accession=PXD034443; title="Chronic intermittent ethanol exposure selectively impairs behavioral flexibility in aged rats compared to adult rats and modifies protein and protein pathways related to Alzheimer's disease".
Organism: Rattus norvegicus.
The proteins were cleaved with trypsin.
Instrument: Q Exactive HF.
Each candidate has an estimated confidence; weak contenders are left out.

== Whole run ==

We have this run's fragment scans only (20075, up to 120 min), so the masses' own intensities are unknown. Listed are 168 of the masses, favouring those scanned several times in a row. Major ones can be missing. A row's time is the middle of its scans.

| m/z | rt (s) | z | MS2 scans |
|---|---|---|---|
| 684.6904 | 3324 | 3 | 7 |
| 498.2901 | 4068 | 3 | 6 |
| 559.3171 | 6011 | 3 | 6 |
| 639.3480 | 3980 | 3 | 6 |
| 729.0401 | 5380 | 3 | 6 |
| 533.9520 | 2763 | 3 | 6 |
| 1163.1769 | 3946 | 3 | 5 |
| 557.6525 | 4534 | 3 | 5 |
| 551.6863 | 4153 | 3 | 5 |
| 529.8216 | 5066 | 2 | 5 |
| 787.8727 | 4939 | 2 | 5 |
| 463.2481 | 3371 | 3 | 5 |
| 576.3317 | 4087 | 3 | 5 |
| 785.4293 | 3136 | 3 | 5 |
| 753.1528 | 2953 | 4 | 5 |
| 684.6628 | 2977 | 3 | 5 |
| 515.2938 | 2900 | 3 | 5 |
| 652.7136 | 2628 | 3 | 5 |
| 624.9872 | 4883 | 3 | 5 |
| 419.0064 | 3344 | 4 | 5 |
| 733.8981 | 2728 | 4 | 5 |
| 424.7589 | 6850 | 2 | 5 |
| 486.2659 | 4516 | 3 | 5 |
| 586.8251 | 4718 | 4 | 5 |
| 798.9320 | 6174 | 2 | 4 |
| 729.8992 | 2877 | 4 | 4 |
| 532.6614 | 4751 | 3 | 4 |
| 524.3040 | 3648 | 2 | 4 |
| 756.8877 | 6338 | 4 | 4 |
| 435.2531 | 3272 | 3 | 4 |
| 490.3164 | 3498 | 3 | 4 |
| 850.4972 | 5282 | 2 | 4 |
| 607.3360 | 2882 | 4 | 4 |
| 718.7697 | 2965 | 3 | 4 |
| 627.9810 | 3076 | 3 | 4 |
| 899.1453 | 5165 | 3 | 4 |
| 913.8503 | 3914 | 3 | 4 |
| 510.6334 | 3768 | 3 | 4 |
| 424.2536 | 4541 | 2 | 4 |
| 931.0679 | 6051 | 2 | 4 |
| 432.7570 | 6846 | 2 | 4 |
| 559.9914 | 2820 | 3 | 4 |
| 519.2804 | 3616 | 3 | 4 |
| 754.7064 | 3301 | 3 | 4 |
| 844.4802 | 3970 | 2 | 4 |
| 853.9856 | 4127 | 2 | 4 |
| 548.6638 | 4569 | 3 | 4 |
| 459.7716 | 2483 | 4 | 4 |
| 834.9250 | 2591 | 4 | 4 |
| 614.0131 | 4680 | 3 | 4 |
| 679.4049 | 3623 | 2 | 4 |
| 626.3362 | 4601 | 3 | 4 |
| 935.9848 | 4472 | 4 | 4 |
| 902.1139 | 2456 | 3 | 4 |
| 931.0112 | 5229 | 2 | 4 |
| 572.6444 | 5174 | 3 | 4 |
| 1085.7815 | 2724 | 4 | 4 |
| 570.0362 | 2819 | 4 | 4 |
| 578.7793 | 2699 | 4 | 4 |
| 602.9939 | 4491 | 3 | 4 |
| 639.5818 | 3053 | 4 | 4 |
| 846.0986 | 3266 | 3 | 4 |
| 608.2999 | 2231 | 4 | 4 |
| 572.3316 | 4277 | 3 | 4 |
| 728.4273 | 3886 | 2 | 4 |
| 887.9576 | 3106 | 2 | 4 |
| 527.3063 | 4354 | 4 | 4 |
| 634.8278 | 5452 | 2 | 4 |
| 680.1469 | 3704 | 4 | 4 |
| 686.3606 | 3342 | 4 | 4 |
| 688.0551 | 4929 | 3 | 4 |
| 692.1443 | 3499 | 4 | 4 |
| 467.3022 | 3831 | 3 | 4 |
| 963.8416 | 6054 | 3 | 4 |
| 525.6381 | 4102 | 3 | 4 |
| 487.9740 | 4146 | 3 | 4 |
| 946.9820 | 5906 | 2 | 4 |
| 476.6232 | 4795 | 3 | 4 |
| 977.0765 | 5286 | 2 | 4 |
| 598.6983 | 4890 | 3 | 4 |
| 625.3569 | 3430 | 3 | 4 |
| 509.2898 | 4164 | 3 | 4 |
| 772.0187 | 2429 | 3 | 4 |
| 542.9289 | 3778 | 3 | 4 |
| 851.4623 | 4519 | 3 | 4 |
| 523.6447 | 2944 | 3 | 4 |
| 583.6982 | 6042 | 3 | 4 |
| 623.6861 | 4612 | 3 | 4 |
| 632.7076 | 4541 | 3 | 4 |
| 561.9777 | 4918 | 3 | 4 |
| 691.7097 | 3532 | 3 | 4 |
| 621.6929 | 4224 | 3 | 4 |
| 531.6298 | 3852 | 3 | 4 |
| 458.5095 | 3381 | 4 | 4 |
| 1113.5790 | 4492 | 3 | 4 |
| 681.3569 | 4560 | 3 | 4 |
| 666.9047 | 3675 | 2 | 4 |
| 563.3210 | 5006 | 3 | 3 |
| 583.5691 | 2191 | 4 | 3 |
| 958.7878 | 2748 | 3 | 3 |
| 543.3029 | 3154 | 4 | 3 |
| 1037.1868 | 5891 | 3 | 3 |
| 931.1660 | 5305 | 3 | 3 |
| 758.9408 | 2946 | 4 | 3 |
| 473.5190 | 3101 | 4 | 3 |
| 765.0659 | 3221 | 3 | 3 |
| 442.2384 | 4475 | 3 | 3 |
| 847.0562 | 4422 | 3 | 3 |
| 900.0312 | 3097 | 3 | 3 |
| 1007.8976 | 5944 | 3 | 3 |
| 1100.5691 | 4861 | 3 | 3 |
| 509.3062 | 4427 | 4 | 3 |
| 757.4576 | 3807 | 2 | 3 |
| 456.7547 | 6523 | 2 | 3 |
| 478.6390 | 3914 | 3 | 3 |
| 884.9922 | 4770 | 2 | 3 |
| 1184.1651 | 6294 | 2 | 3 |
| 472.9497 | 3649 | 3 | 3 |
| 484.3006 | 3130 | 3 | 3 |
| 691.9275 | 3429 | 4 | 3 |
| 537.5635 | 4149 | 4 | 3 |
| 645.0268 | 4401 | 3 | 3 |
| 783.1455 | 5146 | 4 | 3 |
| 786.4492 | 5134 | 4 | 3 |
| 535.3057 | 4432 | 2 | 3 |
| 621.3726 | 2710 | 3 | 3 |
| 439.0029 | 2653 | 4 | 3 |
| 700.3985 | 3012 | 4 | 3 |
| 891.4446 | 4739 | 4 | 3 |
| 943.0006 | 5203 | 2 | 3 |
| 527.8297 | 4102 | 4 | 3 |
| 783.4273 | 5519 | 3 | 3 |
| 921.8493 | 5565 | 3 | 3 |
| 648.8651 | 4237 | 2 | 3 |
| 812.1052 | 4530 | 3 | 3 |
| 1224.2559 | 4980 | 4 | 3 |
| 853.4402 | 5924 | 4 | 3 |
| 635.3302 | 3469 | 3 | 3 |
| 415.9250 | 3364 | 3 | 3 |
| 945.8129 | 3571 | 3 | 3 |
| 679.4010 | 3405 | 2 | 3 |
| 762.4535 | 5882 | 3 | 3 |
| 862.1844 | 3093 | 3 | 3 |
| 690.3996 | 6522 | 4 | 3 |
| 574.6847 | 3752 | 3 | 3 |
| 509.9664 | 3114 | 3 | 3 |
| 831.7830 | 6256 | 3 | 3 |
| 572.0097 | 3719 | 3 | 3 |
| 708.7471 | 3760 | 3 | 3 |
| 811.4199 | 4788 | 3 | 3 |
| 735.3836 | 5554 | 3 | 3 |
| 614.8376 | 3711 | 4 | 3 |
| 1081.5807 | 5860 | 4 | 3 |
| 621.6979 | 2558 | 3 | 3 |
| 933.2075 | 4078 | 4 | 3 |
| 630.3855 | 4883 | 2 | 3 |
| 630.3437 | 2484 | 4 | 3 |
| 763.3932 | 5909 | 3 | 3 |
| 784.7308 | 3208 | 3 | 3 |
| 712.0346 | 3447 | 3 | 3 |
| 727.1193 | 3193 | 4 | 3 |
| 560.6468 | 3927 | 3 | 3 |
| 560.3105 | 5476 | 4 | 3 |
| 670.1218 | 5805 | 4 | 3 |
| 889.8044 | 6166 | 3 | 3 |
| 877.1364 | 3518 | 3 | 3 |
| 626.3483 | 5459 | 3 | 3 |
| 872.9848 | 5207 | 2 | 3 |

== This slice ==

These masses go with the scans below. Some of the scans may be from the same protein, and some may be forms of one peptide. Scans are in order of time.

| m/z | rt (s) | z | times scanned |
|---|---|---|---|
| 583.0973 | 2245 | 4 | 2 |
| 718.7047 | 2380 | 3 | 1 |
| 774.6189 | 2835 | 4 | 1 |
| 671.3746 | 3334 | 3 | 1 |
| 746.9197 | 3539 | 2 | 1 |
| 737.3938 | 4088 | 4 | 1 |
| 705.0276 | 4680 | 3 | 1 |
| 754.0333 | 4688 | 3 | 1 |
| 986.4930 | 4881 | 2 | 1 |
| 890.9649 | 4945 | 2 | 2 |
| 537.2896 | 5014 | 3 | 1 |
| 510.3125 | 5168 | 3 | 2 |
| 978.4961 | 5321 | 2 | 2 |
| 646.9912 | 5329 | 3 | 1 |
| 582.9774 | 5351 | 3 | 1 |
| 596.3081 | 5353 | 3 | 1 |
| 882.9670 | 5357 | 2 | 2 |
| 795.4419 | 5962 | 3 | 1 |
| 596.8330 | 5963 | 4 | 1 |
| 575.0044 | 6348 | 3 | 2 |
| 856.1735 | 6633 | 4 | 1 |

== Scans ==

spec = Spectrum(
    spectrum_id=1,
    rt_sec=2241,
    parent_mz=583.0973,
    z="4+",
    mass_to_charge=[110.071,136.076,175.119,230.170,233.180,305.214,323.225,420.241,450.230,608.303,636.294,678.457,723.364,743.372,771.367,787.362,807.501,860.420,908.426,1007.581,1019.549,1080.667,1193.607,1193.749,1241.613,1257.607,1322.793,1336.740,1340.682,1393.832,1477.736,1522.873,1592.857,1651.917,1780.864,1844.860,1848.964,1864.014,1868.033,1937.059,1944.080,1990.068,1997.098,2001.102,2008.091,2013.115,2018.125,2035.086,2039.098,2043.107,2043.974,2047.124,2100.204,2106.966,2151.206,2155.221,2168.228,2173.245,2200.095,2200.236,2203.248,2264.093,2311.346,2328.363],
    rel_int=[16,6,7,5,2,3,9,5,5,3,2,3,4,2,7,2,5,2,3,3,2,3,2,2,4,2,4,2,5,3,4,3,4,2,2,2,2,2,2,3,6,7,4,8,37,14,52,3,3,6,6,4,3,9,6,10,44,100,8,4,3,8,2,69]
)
Sequences that fit:
* (+304.21)-K(+304.21)QQSLEAEEAK(+304.21)R	0.90
Ion assignments:
- y1+, 175.119
- y4+, 807.501
- y11+, 1592.857
- b6+, 1322.793
- y6+, 1007.581
- tag ion, 305.214
- b8+, 1522.873
- b7+, 1393.832
- y3+, 678.457
- b4+, 1080.667
- y9+, 1336.740
- b9+, 1651.917
- b5+, 1193.749

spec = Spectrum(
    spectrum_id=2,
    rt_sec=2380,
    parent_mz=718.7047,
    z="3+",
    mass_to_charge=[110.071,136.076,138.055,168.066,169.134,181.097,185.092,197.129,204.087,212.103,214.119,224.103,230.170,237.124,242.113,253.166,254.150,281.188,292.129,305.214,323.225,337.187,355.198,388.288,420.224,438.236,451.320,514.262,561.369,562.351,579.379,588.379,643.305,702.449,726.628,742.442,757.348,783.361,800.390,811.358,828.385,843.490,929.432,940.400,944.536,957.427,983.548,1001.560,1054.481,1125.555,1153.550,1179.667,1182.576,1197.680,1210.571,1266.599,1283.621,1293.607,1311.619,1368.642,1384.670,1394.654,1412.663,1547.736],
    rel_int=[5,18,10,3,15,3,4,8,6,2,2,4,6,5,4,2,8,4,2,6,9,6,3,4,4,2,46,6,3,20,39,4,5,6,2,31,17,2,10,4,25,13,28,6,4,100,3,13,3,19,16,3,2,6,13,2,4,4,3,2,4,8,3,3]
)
Sequences that fit:
* LREDENAEPVGTTYQK(+304.21)	0.99
Ion assignments:
- b8+, 957.427
- y1+, 451.320
- y2+, 579.379
- y3+, 742.442
- a8+, 929.432
- b7+, 828.385
- y2-NH3+, 562.351
- a10+, 1125.555
- Y immonium, 136.076
- b6+, 757.348
- b10+, 1153.550
- int PV-CO, 169.134
- b11+, 1210.571
- y4+, 843.490
- y6+, 1001.560
- a7+, 800.390
- int PVG, 254.150
- b13-H2O+, 1394.654
- int PV, 197.129
- b4+, 514.262
- b8-NH3+, 940.400
- y8+, 1197.680
- tag ion, 305.214
- b5+, 643.305
- a12+, 1283.621
- a13+, 1384.670
- y5+, 944.536
- b12-H2O+, 1293.607
- b7-NH3+, 811.358
- y8-H2O+, 1179.667
- b9+, 1054.481
- y2-H2O+, 561.369
- b12+, 1311.619
- b13+, 1412.663
- y6-H2O+, 983.548
- int PVGT, 355.198
- b2-NH3+, 253.166
- int YQ, 292.129
- a11+, 1182.576

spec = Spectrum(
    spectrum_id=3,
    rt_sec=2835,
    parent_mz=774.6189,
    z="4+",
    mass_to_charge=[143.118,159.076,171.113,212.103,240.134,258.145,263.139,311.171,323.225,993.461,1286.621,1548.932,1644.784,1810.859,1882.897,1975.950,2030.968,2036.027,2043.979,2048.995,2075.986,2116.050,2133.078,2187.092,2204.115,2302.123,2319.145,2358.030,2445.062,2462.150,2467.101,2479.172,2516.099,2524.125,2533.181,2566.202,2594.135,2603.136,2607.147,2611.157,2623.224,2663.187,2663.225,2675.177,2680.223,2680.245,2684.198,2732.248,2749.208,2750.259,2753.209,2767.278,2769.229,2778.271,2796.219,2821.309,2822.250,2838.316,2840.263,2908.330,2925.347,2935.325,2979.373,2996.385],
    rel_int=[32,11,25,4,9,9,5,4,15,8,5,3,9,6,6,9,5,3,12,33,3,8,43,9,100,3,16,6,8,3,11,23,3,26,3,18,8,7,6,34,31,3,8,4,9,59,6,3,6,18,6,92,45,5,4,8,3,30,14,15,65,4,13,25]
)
Sequences that fit:
* (+304.21)-VASASGGSC(+57.02)DAPSPFNHRPGRPYC(+57.02)PF	0.60
Ion assignments:
- y13+, 1644.784
- y22-H2O+, 2445.062
- y8+, 993.461
- y24-H2O+, 2603.136
- y15-H2O+, 1810.859
- y16-NH3+, 1882.897
- y21-H2O+, 2358.030
- y2+, 263.139
- y10+, 1286.621
- y25-NH3+, 2675.177
- y23-H2O+, 2516.099

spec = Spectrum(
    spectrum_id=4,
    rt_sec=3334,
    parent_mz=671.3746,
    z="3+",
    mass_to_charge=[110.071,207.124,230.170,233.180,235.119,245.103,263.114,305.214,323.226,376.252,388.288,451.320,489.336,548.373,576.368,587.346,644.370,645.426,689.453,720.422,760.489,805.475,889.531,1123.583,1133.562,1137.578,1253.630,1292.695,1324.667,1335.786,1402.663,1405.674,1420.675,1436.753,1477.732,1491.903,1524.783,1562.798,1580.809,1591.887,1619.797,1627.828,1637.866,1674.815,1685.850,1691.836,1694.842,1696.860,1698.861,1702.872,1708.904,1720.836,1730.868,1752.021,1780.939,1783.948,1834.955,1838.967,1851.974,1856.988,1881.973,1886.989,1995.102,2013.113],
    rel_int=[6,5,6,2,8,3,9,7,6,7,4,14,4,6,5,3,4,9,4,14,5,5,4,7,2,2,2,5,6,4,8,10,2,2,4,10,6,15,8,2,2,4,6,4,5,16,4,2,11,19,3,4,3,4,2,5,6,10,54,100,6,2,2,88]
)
Sequences that fit:
* (+304.21)-ALSIAESC(+57.02)RPGDK(+304.21)	0.90
Ion assignments:
- y4+, 720.422
- y1+, 451.320
- b1+, 376.252
- y7+, 1123.583
- tag ion, 305.214
- a3+, 548.373
- b9+, 1292.695
- b3+, 576.368
- b5+, 760.489
- b6+, 889.531
- b4+, 689.453
- b2+, 489.336
- y10+, 1436.753

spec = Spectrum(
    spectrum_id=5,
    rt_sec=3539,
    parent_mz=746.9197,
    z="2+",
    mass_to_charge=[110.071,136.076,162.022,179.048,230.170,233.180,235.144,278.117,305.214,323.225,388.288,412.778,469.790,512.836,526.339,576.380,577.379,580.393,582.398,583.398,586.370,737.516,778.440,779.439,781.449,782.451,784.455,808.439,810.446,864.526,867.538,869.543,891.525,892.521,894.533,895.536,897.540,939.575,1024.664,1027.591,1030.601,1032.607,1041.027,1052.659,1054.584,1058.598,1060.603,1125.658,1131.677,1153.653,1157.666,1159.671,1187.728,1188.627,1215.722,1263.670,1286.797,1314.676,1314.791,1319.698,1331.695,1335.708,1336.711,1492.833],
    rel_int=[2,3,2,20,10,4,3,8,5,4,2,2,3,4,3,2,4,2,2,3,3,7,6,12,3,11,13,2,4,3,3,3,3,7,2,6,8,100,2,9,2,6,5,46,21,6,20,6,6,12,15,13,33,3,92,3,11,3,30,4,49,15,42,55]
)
Sequences that fit:
* (+304.21)-K(+304.21)SDIYVC(+57.02)	0.90
Ion assignments:
- b3+, 939.575
- b5+, 1215.722
- parent+, 1492.833
- b4+, 1052.659
- a5+, 1187.728
- b6+, 1314.791
- y1+, 179.048
- a6+, 1286.797
- y2+, 278.117
- b1+, 737.516
- tag ion, 305.214
- Y immonium, 136.076
- a4+, 1024.664

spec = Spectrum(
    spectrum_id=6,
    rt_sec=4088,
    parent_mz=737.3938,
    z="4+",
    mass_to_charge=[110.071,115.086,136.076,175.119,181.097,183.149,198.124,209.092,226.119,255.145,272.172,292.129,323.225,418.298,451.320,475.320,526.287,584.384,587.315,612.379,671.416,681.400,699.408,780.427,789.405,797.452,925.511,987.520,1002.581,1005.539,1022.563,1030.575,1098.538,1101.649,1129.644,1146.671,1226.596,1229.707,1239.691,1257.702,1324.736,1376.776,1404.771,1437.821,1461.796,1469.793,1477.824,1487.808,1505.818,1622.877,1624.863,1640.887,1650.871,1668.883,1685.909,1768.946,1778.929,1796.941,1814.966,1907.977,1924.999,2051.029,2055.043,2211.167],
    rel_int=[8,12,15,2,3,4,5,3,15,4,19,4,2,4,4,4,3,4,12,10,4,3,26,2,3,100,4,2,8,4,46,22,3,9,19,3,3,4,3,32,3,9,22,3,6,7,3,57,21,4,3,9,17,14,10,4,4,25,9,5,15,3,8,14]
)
Sequences that fit:
* (+304.21)-LGHSPPHVQFTYQQPQPLSVEPR	0.99
Ion assignments:
- y7+, 797.452
- b11-H2O+, 1487.808
- y9+, 1022.563
- b9+, 1257.702
- b4+, 699.408
- b13+, 1796.941
- b10+, 1404.771
- b7+, 1030.575
- b11+, 1505.818
- b8+, 1129.644
- y2+, 272.172
- b12-H2O+, 1650.871
- int QP, 226.119
- b14+, 1924.999
- Y immonium, 136.076
- b12+, 1668.883
- y5+, 587.315
- b3+, 612.379
- a10+, 1376.776
- a8+, 1101.649
- a12+, 1640.887
- a7+, 1002.581
- H immonium, 110.071
- b14-NH3+, 1907.977
- int QP-CO, 198.124
- y9-NH3+, 1005.539
- y8+, 925.511
- b13-H2O+, 1778.929
- b2+, 475.320
- b1+, 418.298
- int YQ, 292.129
- a13+, 1768.946
- a3+, 584.384
- y2-NH3+, 255.145
- a9+, 1229.707
- a4+, 671.416
- b9-H2O+, 1239.691
- b4-H2O+, 681.400
- a11+, 1477.824
- int PLSVE, 526.287
- y7-NH3+, 780.427
- y1+, 175.119

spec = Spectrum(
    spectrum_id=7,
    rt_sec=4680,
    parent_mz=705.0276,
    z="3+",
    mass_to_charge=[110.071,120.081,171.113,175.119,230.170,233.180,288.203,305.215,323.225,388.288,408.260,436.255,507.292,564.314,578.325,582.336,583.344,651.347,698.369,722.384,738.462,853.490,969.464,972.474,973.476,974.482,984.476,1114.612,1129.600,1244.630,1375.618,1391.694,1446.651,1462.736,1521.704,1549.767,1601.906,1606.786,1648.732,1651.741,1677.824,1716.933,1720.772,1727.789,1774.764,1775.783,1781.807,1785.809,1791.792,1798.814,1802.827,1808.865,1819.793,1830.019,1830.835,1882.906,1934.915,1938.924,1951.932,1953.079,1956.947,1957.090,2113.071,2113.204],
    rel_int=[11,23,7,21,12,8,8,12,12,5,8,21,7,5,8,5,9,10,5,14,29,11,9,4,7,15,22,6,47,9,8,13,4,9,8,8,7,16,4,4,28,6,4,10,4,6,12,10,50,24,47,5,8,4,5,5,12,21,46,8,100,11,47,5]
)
Sequences that fit:
* (+304.21)-MAGSAFDFEN(+0.98)MK(+304.21)R	0.99
Ion assignments:
- parent+, 2113.071
- y6+, 1129.600
- y3+, 738.462
- y12+, 1677.824
- F immonium, 120.081
- b7+, 984.476
- y1+, 175.119
- b1+, 436.255
- y11+, 1606.786
- b5+, 722.384
- y8+, 1391.694
- tag ion, 305.215
- y4+, 853.490
- b4+, 651.347
- y7+, 1244.630
- y9+, 1462.736
- y10+, 1549.767
- b10+, 1375.618
- a1+, 408.260
- b2+, 507.292
- b3+, 564.314

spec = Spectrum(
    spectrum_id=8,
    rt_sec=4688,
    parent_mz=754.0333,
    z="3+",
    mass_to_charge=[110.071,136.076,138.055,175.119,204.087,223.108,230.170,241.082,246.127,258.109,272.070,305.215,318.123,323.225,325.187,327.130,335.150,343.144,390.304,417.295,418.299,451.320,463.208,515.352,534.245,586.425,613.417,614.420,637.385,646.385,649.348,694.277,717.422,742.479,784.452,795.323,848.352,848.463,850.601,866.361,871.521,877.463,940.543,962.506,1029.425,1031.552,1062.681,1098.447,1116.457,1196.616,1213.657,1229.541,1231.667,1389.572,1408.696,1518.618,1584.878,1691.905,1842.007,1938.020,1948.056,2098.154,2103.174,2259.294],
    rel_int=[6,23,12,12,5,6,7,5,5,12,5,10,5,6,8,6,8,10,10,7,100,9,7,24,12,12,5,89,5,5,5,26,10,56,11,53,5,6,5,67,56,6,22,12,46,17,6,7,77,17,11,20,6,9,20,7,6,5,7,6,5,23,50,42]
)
Sequences that fit:
* (+304.21)-LPVQEC(+57.02)LSYATC(+57.02)AQC(+57.02)R	0.99
Ion assignments:
- b1+, 418.299
- b3+, 614.420
- y9+, 1116.457
- y7+, 866.361
- b5+, 871.521
- b4+, 742.479
- y6+, 795.323
- y8+, 1029.425
- y5+, 694.277
- b2+, 515.352
- Y immonium, 136.076
- y10+, 1229.541
- b6+, 1031.552
- y1+, 175.119
- y4+, 534.245
- a3+, 586.425
- int QE, 258.109
- b8-H2O+, 1213.657
- a1+, 390.304
- tag ion, 305.215
- y11+, 1389.572
- int PVQ, 325.187
- y2+, 335.150
- y12+, 1518.618
- y9-H2O+, 1098.447
- y3+, 463.208
- b8+, 1231.667
- y2-NH3+, 318.123
- y7-H2O+, 848.352

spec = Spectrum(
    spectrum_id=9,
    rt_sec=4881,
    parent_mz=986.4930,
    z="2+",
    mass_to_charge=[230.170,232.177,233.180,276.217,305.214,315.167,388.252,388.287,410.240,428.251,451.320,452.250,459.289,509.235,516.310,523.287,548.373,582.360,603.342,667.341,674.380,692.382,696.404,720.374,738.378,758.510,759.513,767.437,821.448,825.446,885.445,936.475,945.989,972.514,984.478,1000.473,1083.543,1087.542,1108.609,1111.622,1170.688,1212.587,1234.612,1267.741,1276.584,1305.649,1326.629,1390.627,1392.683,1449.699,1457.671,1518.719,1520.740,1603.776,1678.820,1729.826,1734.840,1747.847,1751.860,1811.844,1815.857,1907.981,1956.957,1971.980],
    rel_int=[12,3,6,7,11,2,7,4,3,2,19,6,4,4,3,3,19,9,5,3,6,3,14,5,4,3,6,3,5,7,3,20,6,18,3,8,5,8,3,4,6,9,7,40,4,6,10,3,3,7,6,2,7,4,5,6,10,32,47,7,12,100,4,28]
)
Sequences that fit:
* (+304.21)-M(+15.99)AGSAFDFENMK(+304.21)	0.99
Ion assignments:
- parent+, 1971.980
- b7-CH4SO+, 936.475
- y1+, 451.320
- y5+, 972.514
- y3+, 696.404
- tag ion, 305.214
- b10-CH4SO+, 1326.629
- b9-CH4SO+, 1212.587
- y2+, 582.360
- y6+, 1087.542
- b7+, 1000.473
- y11+, 1520.740
- y4+, 825.446
- y7+, 1234.612
- y10+, 1449.699
- b1+, 452.250
- y8+, 1305.649
- b11-CH4SO+, 1457.671
- b5-CH4SO+, 674.380
- b8-CH4SO+, 1083.543
- b6-CH4SO+, 821.448
- b4-CH4SO+, 603.342
- b5-H2O+, 720.374
- b5+, 738.378
- b2-CH4SO+, 459.289
- b9+, 1276.584
- b3-CH4SO+, 516.310
- b4+, 667.341
- y9+, 1392.683
- b10+, 1390.627
- b6+, 885.445
- b2+, 523.287

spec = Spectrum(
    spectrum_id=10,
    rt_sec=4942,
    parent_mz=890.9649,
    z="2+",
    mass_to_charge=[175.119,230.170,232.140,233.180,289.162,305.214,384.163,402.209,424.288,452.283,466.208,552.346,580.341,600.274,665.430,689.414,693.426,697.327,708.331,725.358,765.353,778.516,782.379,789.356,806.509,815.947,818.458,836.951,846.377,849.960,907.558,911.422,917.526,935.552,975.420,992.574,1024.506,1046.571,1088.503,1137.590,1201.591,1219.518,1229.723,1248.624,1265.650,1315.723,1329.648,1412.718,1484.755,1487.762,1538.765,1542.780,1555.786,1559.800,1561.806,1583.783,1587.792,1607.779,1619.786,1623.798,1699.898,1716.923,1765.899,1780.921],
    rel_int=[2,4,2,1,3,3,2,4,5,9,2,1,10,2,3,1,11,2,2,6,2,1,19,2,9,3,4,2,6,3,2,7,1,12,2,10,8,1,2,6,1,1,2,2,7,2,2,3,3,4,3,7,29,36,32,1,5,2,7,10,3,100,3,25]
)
Sequences that fit:
* (+304.21)-FQLLEGPPESM(+15.99)GR	0.99
Ion assignments:
- parent+, 1780.921
- y8-CH4SO+, 782.379
- b5+, 935.552
- b3+, 693.426
- b2+, 580.341
- b6+, 992.574
- b4+, 806.509
- b1+, 452.283
- y10-CH4SO+, 1024.506
- y9-CH4SO+, 911.422
- y12-CH4SO+, 1265.650
- y11-CH4SO+, 1137.590
- y8+, 846.377
- y7-CH4SO+, 725.358
- a1+, 424.288
- y4-CH4SO+, 402.209
- tag ion, 305.214
- a3+, 665.430
- y1+, 175.119
- a5+, 907.558
- y7+, 789.356
- y9+, 975.420
- y10+, 1088.503
- y2+, 232.140
- y4+, 466.208
- b9+, 1315.723
- y12+, 1329.648
- a2+, 552.346
- a4+, 778.516
- y11+, 1201.591

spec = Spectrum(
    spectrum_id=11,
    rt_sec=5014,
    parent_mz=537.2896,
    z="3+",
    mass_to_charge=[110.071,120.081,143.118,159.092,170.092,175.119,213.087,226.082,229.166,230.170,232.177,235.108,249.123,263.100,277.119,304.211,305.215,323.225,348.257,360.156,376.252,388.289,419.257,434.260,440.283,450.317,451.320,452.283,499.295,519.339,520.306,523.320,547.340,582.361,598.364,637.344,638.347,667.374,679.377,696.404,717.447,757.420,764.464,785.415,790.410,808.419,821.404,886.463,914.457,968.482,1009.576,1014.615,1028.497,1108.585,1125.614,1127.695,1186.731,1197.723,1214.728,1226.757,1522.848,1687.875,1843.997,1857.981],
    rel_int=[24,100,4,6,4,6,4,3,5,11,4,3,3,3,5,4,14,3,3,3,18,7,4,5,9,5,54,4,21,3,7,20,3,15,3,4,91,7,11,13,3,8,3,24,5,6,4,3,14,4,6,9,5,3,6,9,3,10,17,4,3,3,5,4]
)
Relative to scan 9, this peptide measures about 362.12 Da lighter. Recurring here: that scan's y1+, y2+ and y3+. Shifted by that mass: scan 9's b5+ to 376.252 (b1+ here), b6+ to 523.320 (b2+ here), b7+ to 638.347 (b3+ here), b9+ to 914.457 (b5+ here), b10+ to 1028.497 (b6+ here).
Sequences that fit:
* (+304.21)-AFDFENMK(+304.21)	0.99
Ion assignments:
- F immonium, 120.081
- b3+, 638.347
- y1+, 451.320
- b4+, 785.415
- b2+, 523.320
- b1+, 376.252
- y2+, 582.361
- tag ion, 305.215
- b5+, 914.457
- y3+, 696.404
- y3-NH3+, 679.377
- a4+, 757.420
- y4-NH3+, 808.419
- int FE, 277.119
- b6+, 1028.497
- a1+, 348.257
- int FE-CO, 249.123
- a5+, 886.463

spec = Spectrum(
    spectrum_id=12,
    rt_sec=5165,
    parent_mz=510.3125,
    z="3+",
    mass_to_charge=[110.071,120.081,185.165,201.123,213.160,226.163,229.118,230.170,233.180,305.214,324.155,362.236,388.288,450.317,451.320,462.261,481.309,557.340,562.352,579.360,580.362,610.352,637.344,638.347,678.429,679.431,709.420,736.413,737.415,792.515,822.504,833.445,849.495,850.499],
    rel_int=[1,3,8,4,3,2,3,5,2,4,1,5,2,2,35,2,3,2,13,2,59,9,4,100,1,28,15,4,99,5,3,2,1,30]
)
Sequences that fit:
* (+304.21)-GFEVLVEK(+304.21)	0.99
Ion assignments:
- b3+, 638.347
- b4+, 737.415
- y2+, 580.362
- y1+, 451.320
- b5+, 850.499
- y3+, 679.431
- a4+, 709.420
- y2-H2O+, 562.352
- a3+, 610.352
- int VL-CO, 185.165
- b1+, 362.236
- y4+, 792.515
- tag ion, 305.214
- int EV-CO, 201.123
- a5+, 822.504
- int VL, 213.160
- a2+, 481.309
- F immonium, 120.081
- int EV, 229.118
- y1++, 226.163

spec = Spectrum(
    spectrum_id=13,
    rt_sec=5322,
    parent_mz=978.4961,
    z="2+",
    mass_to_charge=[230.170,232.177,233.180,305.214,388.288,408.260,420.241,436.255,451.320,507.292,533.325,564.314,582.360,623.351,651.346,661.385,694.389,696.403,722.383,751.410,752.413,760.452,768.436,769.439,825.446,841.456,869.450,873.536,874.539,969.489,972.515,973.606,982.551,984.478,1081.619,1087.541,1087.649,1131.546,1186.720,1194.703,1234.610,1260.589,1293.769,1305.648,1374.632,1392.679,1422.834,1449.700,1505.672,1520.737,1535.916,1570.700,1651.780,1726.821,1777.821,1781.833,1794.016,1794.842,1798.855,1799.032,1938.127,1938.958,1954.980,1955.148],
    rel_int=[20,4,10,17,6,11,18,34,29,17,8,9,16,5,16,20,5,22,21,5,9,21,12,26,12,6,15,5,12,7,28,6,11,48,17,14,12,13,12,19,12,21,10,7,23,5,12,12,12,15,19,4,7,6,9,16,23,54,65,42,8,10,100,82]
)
Against scan 9, this peptide measures about 15.99 Da lighter. Shared peaks include scan 9's y4+, y5+, y6+, y7+, y8+, y9+, y10+ and y11+. Moved by the same mass: scan 9's b1+ to 436.255, b2+ to 507.292, b4+ to 651.346, b5+ to 722.383, b6+ to 869.450.
Sequences that fit:
* (+304.21)-MAGSAFDFENMK(+304.21)	0.99
Ion assignments:
- b7+, 984.478
- b1+, 436.255
- y1+, 451.320
- y5+, 972.515
- b10+, 1374.632
- y3+, 696.403
- b5+, 722.383
- b9+, 1260.589
- tag ion, 305.214
- b2+, 507.292
- y2+, 582.360
- b4+, 651.346
- b6+, 869.450
- y11+, 1520.737
- y6+, 1087.541
- b8+, 1131.546
- y7+, 1234.610
- y4+, 825.446
- b11+, 1505.672
- y10+, 1449.700
- a1+, 408.260
- b3+, 564.314
- y8+, 1305.648
- parent-H2O++, 969.489
- a6+, 841.456
- a5+, 694.389
- y9+, 1392.679
- a4+, 623.351
Likely interfering peptide: (+304.21)-DIQVIVNVPPTVQAR, 2+, precursor 977.08. Ions: b2+ 533.325, b3+ 661.385, b4+ 760.452, y7+ 768.436, b5+ 873.536

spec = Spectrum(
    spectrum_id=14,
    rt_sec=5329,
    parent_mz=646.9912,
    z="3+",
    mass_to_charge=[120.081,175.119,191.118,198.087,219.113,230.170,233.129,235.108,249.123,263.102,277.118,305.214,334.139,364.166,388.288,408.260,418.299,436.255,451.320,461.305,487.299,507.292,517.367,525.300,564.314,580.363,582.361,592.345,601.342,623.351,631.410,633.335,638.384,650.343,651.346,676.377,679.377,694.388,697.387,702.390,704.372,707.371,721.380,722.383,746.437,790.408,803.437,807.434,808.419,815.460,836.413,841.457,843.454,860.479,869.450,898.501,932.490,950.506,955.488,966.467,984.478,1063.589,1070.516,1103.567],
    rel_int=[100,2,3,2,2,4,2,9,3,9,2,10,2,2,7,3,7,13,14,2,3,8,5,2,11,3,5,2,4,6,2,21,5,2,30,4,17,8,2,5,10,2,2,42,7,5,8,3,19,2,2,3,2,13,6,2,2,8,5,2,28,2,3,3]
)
Compared with scan 13, this peptide measures about 17.03 Da lighter. The peaks in common include that scan's b2+, b3+, b4+, b5+, b6+, b7+, y1+ and y2+. Shifted by that mass: scan 13's y3+ to 679.377, y4+ to 808.419, y5+ to 955.488, y6+ to 1070.516.
Sequences that fit:
* (+304.21)-MAGSAFDFEN(-17.03)MK(+304.21)	0.75
Ion assignments:
- F immonium, 120.081
- b5+, 722.383
- b4+, 651.346
- b7+, 984.478
- b4-H2O+, 633.335
- y4+, 808.419
- y3+, 679.377
- y1+, 451.320
- b1+, 436.255
- b3+, 564.314
- b5-H2O+, 704.372
- tag ion, 305.214
- int FD, 263.102
- int FD-CO, 235.108
- a5+, 694.388
- b2+, 507.292
- a4+, 623.351
- b6+, 869.450
- y4-H2O+, 790.408
- y2+, 582.361
- y5+, 955.488
- y6+, 1070.516
- a6+, 841.457
- int FE-CO, 249.123
- int AF-CO, 191.118
- a1+, 408.260
- b7-H2O+, 966.467
- int AFD, 334.139
- int FE, 277.118
- int AF, 219.113

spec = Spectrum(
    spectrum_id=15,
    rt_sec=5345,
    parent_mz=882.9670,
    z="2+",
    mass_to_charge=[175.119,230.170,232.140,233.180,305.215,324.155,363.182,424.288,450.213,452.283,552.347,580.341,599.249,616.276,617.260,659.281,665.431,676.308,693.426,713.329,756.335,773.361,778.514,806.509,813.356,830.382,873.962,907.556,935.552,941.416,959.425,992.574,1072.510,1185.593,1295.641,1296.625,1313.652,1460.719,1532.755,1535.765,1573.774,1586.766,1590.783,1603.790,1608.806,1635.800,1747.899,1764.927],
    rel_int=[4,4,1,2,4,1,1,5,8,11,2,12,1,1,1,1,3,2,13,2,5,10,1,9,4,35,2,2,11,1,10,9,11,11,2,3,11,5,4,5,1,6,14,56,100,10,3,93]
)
Relative to scan 10, this peptide measures about 16.00 Da lighter. The peaks in common include scan 10's b1+, b2+, b3+, b4+, b5+, b6+, y1+ and y2+. Moved by the same mass: that scan's y4+ to 450.213, y7+ to 773.361, y8+ to 830.382, y9+ to 959.425, y10+ to 1072.510.
Sequences that fit:
* (+304.21)-FQLLEGPPESMGR	0.99
Ion assignments:
- parent+, 1764.927
- y8+, 830.382
- b3+, 693.426
- b2+, 580.341
- b5+, 935.552
- y10+, 1072.510
- y12+, 1313.652
- b1+, 452.283
- y11+, 1185.593
- y7+, 773.361
- y9+, 959.425
- b6+, 992.574
- b4+, 806.509
- y4+, 450.213
- y7-NH3+, 756.335
- a1+, 424.288
- y8-NH3+, 813.356
- tag ion, 305.215
- y1+, 175.119
- y12-NH3+, 1296.625
- a3+, 665.431
- parent-H2O++, 873.962
- y6+, 676.308
- y12-H2O+, 1295.641
- a2+, 552.347
- a5+, 907.556
- int PPE, 324.155
- a4+, 778.514
- y2+, 232.140
- y9-H2O+, 941.416
- y3+, 363.182
- int PPESMG, 599.249
- y6-NH3+, 659.281

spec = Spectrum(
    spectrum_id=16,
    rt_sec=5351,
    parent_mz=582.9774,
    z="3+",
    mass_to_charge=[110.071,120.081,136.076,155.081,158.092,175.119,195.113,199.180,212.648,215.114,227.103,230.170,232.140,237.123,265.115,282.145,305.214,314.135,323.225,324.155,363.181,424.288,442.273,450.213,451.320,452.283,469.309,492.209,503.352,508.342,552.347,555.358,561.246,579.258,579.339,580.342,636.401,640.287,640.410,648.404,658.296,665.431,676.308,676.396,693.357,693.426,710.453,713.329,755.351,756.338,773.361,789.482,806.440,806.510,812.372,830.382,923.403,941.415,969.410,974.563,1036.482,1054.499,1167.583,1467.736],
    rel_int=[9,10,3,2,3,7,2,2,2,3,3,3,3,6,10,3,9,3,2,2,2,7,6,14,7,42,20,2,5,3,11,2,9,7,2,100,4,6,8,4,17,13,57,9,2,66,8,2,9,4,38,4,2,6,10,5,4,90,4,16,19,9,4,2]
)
Against scan 15, the neutral mass is about 18.01 Da lighter. The peaks in common include scan 15's b4+, y1+, y2+, y3+, y4+, y6+, y7+ and y8+. Moved by the same mass: that scan's b6+ to 974.563, y9+ to 941.415, y10+ to 1054.499, y11+ to 1167.583.
Sequences that fit:
* (+304.21)-FQLLE(-18.01)GPPESMGR	0.90
Ion assignments:
- b2+, 580.342
- y9+, 941.415
- b3+, 693.426
- y6+, 676.308
- b1+, 452.283
- y7+, 773.361
- y10-H2O+, 1036.482
- y6-H2O+, 658.296
- b6+, 974.563
- y4+, 450.213
- a3+, 665.431
- a2+, 552.347
- F immonium, 120.081
- y8-H2O+, 812.372
- y10+, 1054.499
- y5-H2O+, 561.246
- tag ion, 305.214
- b3-NH3+, 676.396
- y7-H2O+, 755.351
- y5+, 579.258
- y1+, 175.119
- a1+, 424.288
- b4+, 806.510
- y8+, 830.382
- y9-H2O+, 923.403
- y7-NH3+, 756.338
- y11+, 1167.583
- b4-NH3+, 789.482
- y2+, 232.140
- y2-NH3+, 215.114
- y1-NH3+, 158.092
- int PES, 314.135
- int PE, 227.103
- int LE(-18.01)G, 282.145
- int PP, 195.113
- int GP, 155.081
- y3+, 363.181
- int PPE, 324.155

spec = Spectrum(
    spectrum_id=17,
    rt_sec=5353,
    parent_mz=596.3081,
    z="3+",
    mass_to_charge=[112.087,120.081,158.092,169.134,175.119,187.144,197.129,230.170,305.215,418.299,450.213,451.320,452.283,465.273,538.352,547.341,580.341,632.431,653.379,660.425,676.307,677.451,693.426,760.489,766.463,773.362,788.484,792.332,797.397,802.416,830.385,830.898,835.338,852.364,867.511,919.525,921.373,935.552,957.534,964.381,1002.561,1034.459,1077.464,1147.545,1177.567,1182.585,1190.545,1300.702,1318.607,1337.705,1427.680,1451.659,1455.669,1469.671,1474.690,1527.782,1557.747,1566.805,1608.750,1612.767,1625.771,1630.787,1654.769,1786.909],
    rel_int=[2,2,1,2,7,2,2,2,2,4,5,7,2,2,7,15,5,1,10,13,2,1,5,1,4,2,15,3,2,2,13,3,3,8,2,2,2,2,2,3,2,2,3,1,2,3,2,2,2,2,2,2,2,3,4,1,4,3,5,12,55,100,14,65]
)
Against scan 15, this peptide measures about 21.98 Da heavier. Shared peaks include that scan's b1+, b2+, b3+, y1+, y4+, y6+, y7+ and y8+. Moved by the same mass: scan 15's b5+ to 957.534.
Sequences that fit:
* (+304.21)-FQLLEGPPESMGR + a sodium ion in place of a proton (+21.982 Da) (site open)	0.75
Ion assignments:
- parent+, 1786.909
- y8+, 830.385
- y1+, 175.119
- b3+, 693.426
- y4+, 450.213
- b2+, 580.341
- y9-NH3+, 964.381
- y10-NH3+, 1077.464
- y7+, 773.362
- b5+, 957.534
- tag ion, 305.215
- R-NH3 immonium, 112.087
- F immonium, 120.081
- b1+, 452.283
- y12-NH3+, 1318.607
- y11-NH3+, 1190.545
- b9+, 1337.705
- y6+, 676.307
- y1-NH3+, 158.092

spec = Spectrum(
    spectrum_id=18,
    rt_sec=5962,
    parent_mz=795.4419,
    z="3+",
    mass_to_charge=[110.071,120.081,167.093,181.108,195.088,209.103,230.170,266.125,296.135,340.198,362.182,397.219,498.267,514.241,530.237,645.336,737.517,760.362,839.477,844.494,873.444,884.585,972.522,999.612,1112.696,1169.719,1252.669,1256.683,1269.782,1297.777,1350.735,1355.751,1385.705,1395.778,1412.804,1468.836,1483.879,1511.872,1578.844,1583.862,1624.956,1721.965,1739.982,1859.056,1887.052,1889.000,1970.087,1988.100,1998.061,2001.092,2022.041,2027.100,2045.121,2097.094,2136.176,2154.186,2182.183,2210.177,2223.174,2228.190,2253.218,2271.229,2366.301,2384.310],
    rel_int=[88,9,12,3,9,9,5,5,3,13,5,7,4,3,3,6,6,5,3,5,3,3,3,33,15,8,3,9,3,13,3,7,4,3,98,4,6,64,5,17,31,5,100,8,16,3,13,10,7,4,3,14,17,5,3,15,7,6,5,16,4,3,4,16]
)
Sequences that fit:
* (+304.21)-K(+304.21)FDLGQDVIDFTGHAL	0.99
Ion assignments:
- b10+, 1739.982
- b7+, 1412.804
- H immonium, 110.071
- b8+, 1511.872
- b3+, 999.612
- b9+, 1624.956
- b13+, 2045.121
- b11+, 1887.052
- parent+, 2384.310
- b4+, 1112.696
- a14+, 2154.186
- b13-H2O+, 2027.100
- b12-H2O+, 1970.087
- b6+, 1297.777
- y3+, 340.198
- int GH-CO, 167.093
- b12+, 1988.100
- F immonium, 120.081
- int GH, 195.088
- int HA, 209.103
- b5+, 1169.719
- a11+, 1859.056
- b14+, 2182.183
- y4+, 397.219
- a8+, 1483.879
- b1+, 737.517
- y6+, 645.336
- y7+, 760.362
- b10-H2O+, 1721.965
- int GHA, 266.125
- y5+, 498.267
- b15+, 2253.218
- y13+, 1385.705
- int TGH, 296.135
- y9+, 972.522
- a6+, 1269.782
- b2+, 884.585
- b7-NH3+, 1395.778
- int HA-CO, 181.108
- y8+, 873.444

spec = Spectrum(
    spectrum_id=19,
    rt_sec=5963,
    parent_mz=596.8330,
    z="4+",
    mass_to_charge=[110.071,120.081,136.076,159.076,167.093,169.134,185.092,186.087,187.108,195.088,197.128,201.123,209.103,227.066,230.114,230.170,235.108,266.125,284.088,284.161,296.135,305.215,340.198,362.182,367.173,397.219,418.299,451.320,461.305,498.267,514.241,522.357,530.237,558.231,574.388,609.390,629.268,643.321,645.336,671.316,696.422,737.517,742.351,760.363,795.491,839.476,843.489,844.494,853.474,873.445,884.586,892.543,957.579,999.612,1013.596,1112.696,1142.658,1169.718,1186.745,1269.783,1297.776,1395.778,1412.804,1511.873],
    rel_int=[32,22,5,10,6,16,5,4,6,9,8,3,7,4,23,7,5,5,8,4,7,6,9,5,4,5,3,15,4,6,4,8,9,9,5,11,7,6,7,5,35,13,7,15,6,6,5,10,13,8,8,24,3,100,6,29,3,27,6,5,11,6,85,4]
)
The same neutral mass as scan 18, in a different charge state and at about the same time. Shared peaks include that scan's b7+, b8+, y3+, y4+, y5+, y6+, y7+ and y8+.
Sequences that fit:
* (+304.21)-K(+304.21)FDLGQDVIDFTGHAL	0.99
Ion assignments:
- b3+, 999.612
- b7+, 1412.804
- H immonium, 110.071
- b4+, 1112.696
- b5+, 1169.718
- F immonium, 120.081
- y7+, 760.363
- b1+, 737.517
- b6+, 1297.776
- int TG, 159.076
- y3+, 340.198
- int GH, 195.088
- b2+, 884.586
- y8+, 873.445
- int TGH, 296.135
- y6+, 645.336
- int HA, 209.103
- y7-H2O+, 742.351
- tag ion, 305.215
- int GH-CO, 167.093
- y5+, 498.267
- b7-NH3+, 1395.778
- a6+, 1269.783
- int GHA, 266.125
- y4+, 397.219
- b8+, 1511.873
- int GQ, 186.087
- int TGHA, 367.173

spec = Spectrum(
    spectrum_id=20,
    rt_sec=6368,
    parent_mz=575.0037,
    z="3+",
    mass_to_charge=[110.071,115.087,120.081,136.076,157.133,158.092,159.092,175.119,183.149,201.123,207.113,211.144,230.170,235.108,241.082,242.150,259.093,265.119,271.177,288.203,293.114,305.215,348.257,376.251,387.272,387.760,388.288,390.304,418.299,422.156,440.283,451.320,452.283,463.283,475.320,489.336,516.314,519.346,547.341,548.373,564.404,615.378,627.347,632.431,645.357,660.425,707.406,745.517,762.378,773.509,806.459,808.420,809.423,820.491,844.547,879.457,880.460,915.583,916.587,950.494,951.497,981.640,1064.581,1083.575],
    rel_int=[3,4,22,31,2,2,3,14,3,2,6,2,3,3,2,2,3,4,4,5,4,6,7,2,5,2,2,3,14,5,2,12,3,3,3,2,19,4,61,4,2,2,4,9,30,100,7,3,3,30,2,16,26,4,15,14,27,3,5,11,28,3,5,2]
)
Sequences that fit:
* (+304.21)-LELLAAYEEVIR	0.99
Ion assignments:
- b3+, 660.425
- b2+, 547.341
- Y immonium, 136.076
- y5+, 645.357
- b4+, 773.509
- y4+, 516.314
- y6+, 808.420
- b5+, 844.547
- y1+, 175.119
- b1+, 418.299
- y7+, 879.457
- y8+, 950.494
- a3+, 632.431
- tag ion, 305.215
- int AY-CO, 207.113
- y2+, 288.203
- y3+, 387.272
- int YEE, 422.156
- y5-H2O+, 627.347
- y2-NH3+, 271.177
- int YE, 293.114
- int YE-CO, 265.119
- a2+, 519.346
- a1+, 390.304
- int EE, 259.093
- a4+, 745.517
- b6+, 915.583
- int AY, 235.108
- y1-NH3+, 158.092
- int EE-H2O, 241.082

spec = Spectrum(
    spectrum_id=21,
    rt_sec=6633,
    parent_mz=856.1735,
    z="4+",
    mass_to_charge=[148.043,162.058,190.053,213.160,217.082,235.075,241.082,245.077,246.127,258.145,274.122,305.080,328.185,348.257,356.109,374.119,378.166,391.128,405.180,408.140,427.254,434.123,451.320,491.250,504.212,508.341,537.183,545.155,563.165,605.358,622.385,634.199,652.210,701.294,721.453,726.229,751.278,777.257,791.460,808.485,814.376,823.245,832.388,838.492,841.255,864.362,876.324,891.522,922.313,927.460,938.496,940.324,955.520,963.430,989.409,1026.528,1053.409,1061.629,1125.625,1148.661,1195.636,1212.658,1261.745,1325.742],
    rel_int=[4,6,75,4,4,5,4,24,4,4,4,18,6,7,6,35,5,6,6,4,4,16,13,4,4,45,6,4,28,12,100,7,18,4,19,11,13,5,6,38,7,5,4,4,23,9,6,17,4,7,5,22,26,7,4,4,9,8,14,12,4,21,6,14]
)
Sequences that fit:
* (+42.01)-M(+15.99)DEEYDVIVLGTGLTEC(+57.02)ILSGIM(+15.99)SVNGK(+304.21)	0.99
Ion assignments:
- y3+, 622.385
- b1+, 190.053
- y2+, 508.341
- y5+, 808.485
- int DEE, 374.119
- b4+, 563.165
- y6+, 955.520
- int DE, 245.077
- b6+, 841.255
- b7+, 940.324
- y9+, 1212.658
- y4+, 721.453
- b2+, 305.080
- y6-CH4SO+, 891.522
- b3+, 434.123
- y8+, 1125.625
- y10+, 1325.742
- y1+, 451.320
- y9-CH4SO+, 1148.661
- y3-NH3+, 605.358
- b5+, 726.229
- b8+, 1053.409
- y8-CH4SO+, 1061.629
- a1+, 162.058
- y10-CH4SO+, 1261.745
- int DEE-H2O, 356.109
- int DVI, 328.185
- int SGIM(+15.99), 405.180
- y5-NH3+, 791.460
- int DEEY, 537.183
- int TEC(+57.02), 391.128
- b7-CH4SO+, 876.324
- int M(+15.99)S, 235.075
- int YDV, 378.166
- y6-NH3+, 938.496
- b6-CH4SO+, 777.257
- b6-H2O+, 823.245
- int DE-CO, 217.082
- int C(+57.02)I-CO, 246.127
- int C(+57.02)I, 274.122
- y9-NH3+, 1195.636
- b4-H2O+, 545.155
- int VI, 213.160
- int LSG, 258.145
- int EYD, 408.140
- int DVIV, 427.254
- b7-H2O+, 922.313
- int LTEC(+57.02), 504.212
- int YDVI, 491.250
- b2-CH4SO+, 241.082
- b8-CH4SO+, 989.409

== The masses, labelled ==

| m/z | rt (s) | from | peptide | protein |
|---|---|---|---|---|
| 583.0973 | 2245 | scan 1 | (+304.21)-K(+304.21)QQSLEAEEAK(+304.21)R | Dbn1 |
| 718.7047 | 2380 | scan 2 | LREDENAEPVGTTYQK(+304.21) | Dbn1 |
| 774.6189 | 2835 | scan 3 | (+304.21)-VASASGGSC(+57.02)DAPSPFNHRPGRPYC(+57.02)PF (uncertain) | Dbn1, if the peptide is right |
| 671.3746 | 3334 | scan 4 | (+304.21)-ALSIAESC(+57.02)RPGDK(+304.21) | Sdha |
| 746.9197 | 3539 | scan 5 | (+304.21)-K(+304.21)SDIYVC(+57.02) | Gdi1 (or a close relative) |
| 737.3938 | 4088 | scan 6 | (+304.21)-LGHSPPHVQFTYQQPQPLSVEPR | Plxnb2 |
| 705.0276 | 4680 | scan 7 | (+304.21)-MAGSAFDFEN(+0.98)MK(+304.21)R | Gdi1 |
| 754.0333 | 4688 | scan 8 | (+304.21)-LPVQEC(+57.02)LSYATC(+57.02)AQC(+57.02)R | Plxnb2 |
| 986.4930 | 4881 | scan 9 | (+304.21)-M(+15.99)AGSAFDFENMK(+304.21) | Gdi1 |
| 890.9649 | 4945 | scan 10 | (+304.21)-FQLLEGPPESM(+15.99)GR | Gdi1 |
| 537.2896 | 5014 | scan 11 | (+304.21)-AFDFENMK(+304.21) | Gdi1 |
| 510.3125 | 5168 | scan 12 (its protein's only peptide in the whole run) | (+304.21)-GFEVLVEK(+304.21) | Mtmr2 (rests on one peptide) |
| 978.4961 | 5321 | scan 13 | (+304.21)-MAGSAFDFENMK(+304.21) | Gdi1 |
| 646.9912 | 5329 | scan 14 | (+304.21)-MAGSAFDFEN(-17.03)MK(+304.21) (uncertain) | Gdi1, if the peptide is right |
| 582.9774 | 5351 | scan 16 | (+304.21)-FQLLE(-18.01)GPPESMGR | Gdi1 |
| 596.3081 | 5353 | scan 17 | (+304.21)-FQLLEGPPESMGR with a sodium ion in place of a proton (+21.982 Da) (unlocalised) (uncertain) | Gdi1, if the peptide is right |
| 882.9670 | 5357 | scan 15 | (+304.21)-FQLLEGPPESMGR | Gdi1 |
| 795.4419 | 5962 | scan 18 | (+304.21)-K(+304.21)FDLGQDVIDFTGHAL | Gdi1 |
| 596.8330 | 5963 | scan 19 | (+304.21)-K(+304.21)FDLGQDVIDFTGHAL | Gdi1 |
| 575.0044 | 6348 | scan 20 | (+304.21)-LELLAAYEEVIR | Dbn1 |
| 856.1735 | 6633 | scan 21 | (+42.01)-M(+15.99)DEEYDVIVLGTGLTEC(+57.02)ILSGIM(+15.99)SVNGK(+304.21) | Gdi1 |

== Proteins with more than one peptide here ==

- Scans 1, 2 and 20: 3 peptides of Drebrin (Dbn1, Q07266). These scans cover residues 11-22, 150-165 and 238-249 of its 707 residues. Scan 3 may belong here too.
- Scans 5, 7, 9, 10, 11, 13, 15, 16, 18, 19 and 21: 7 peptides of Rab GDP dissociation inhibitor alpha (Gdi1, P50398). These scans cover residues 1-28, 56-68, 174-189, 329-335 and 424-436 of its 447 residues. 1 of the peptides could also come from a close relative. Scans 14 and 17 may belong here too.
- Scans 6 and 8: 2 peptides of Plexin-B2 (Plxnb2, A6K7K6). These scans cover residues 466-481 and 884-906 of its 1841 residues.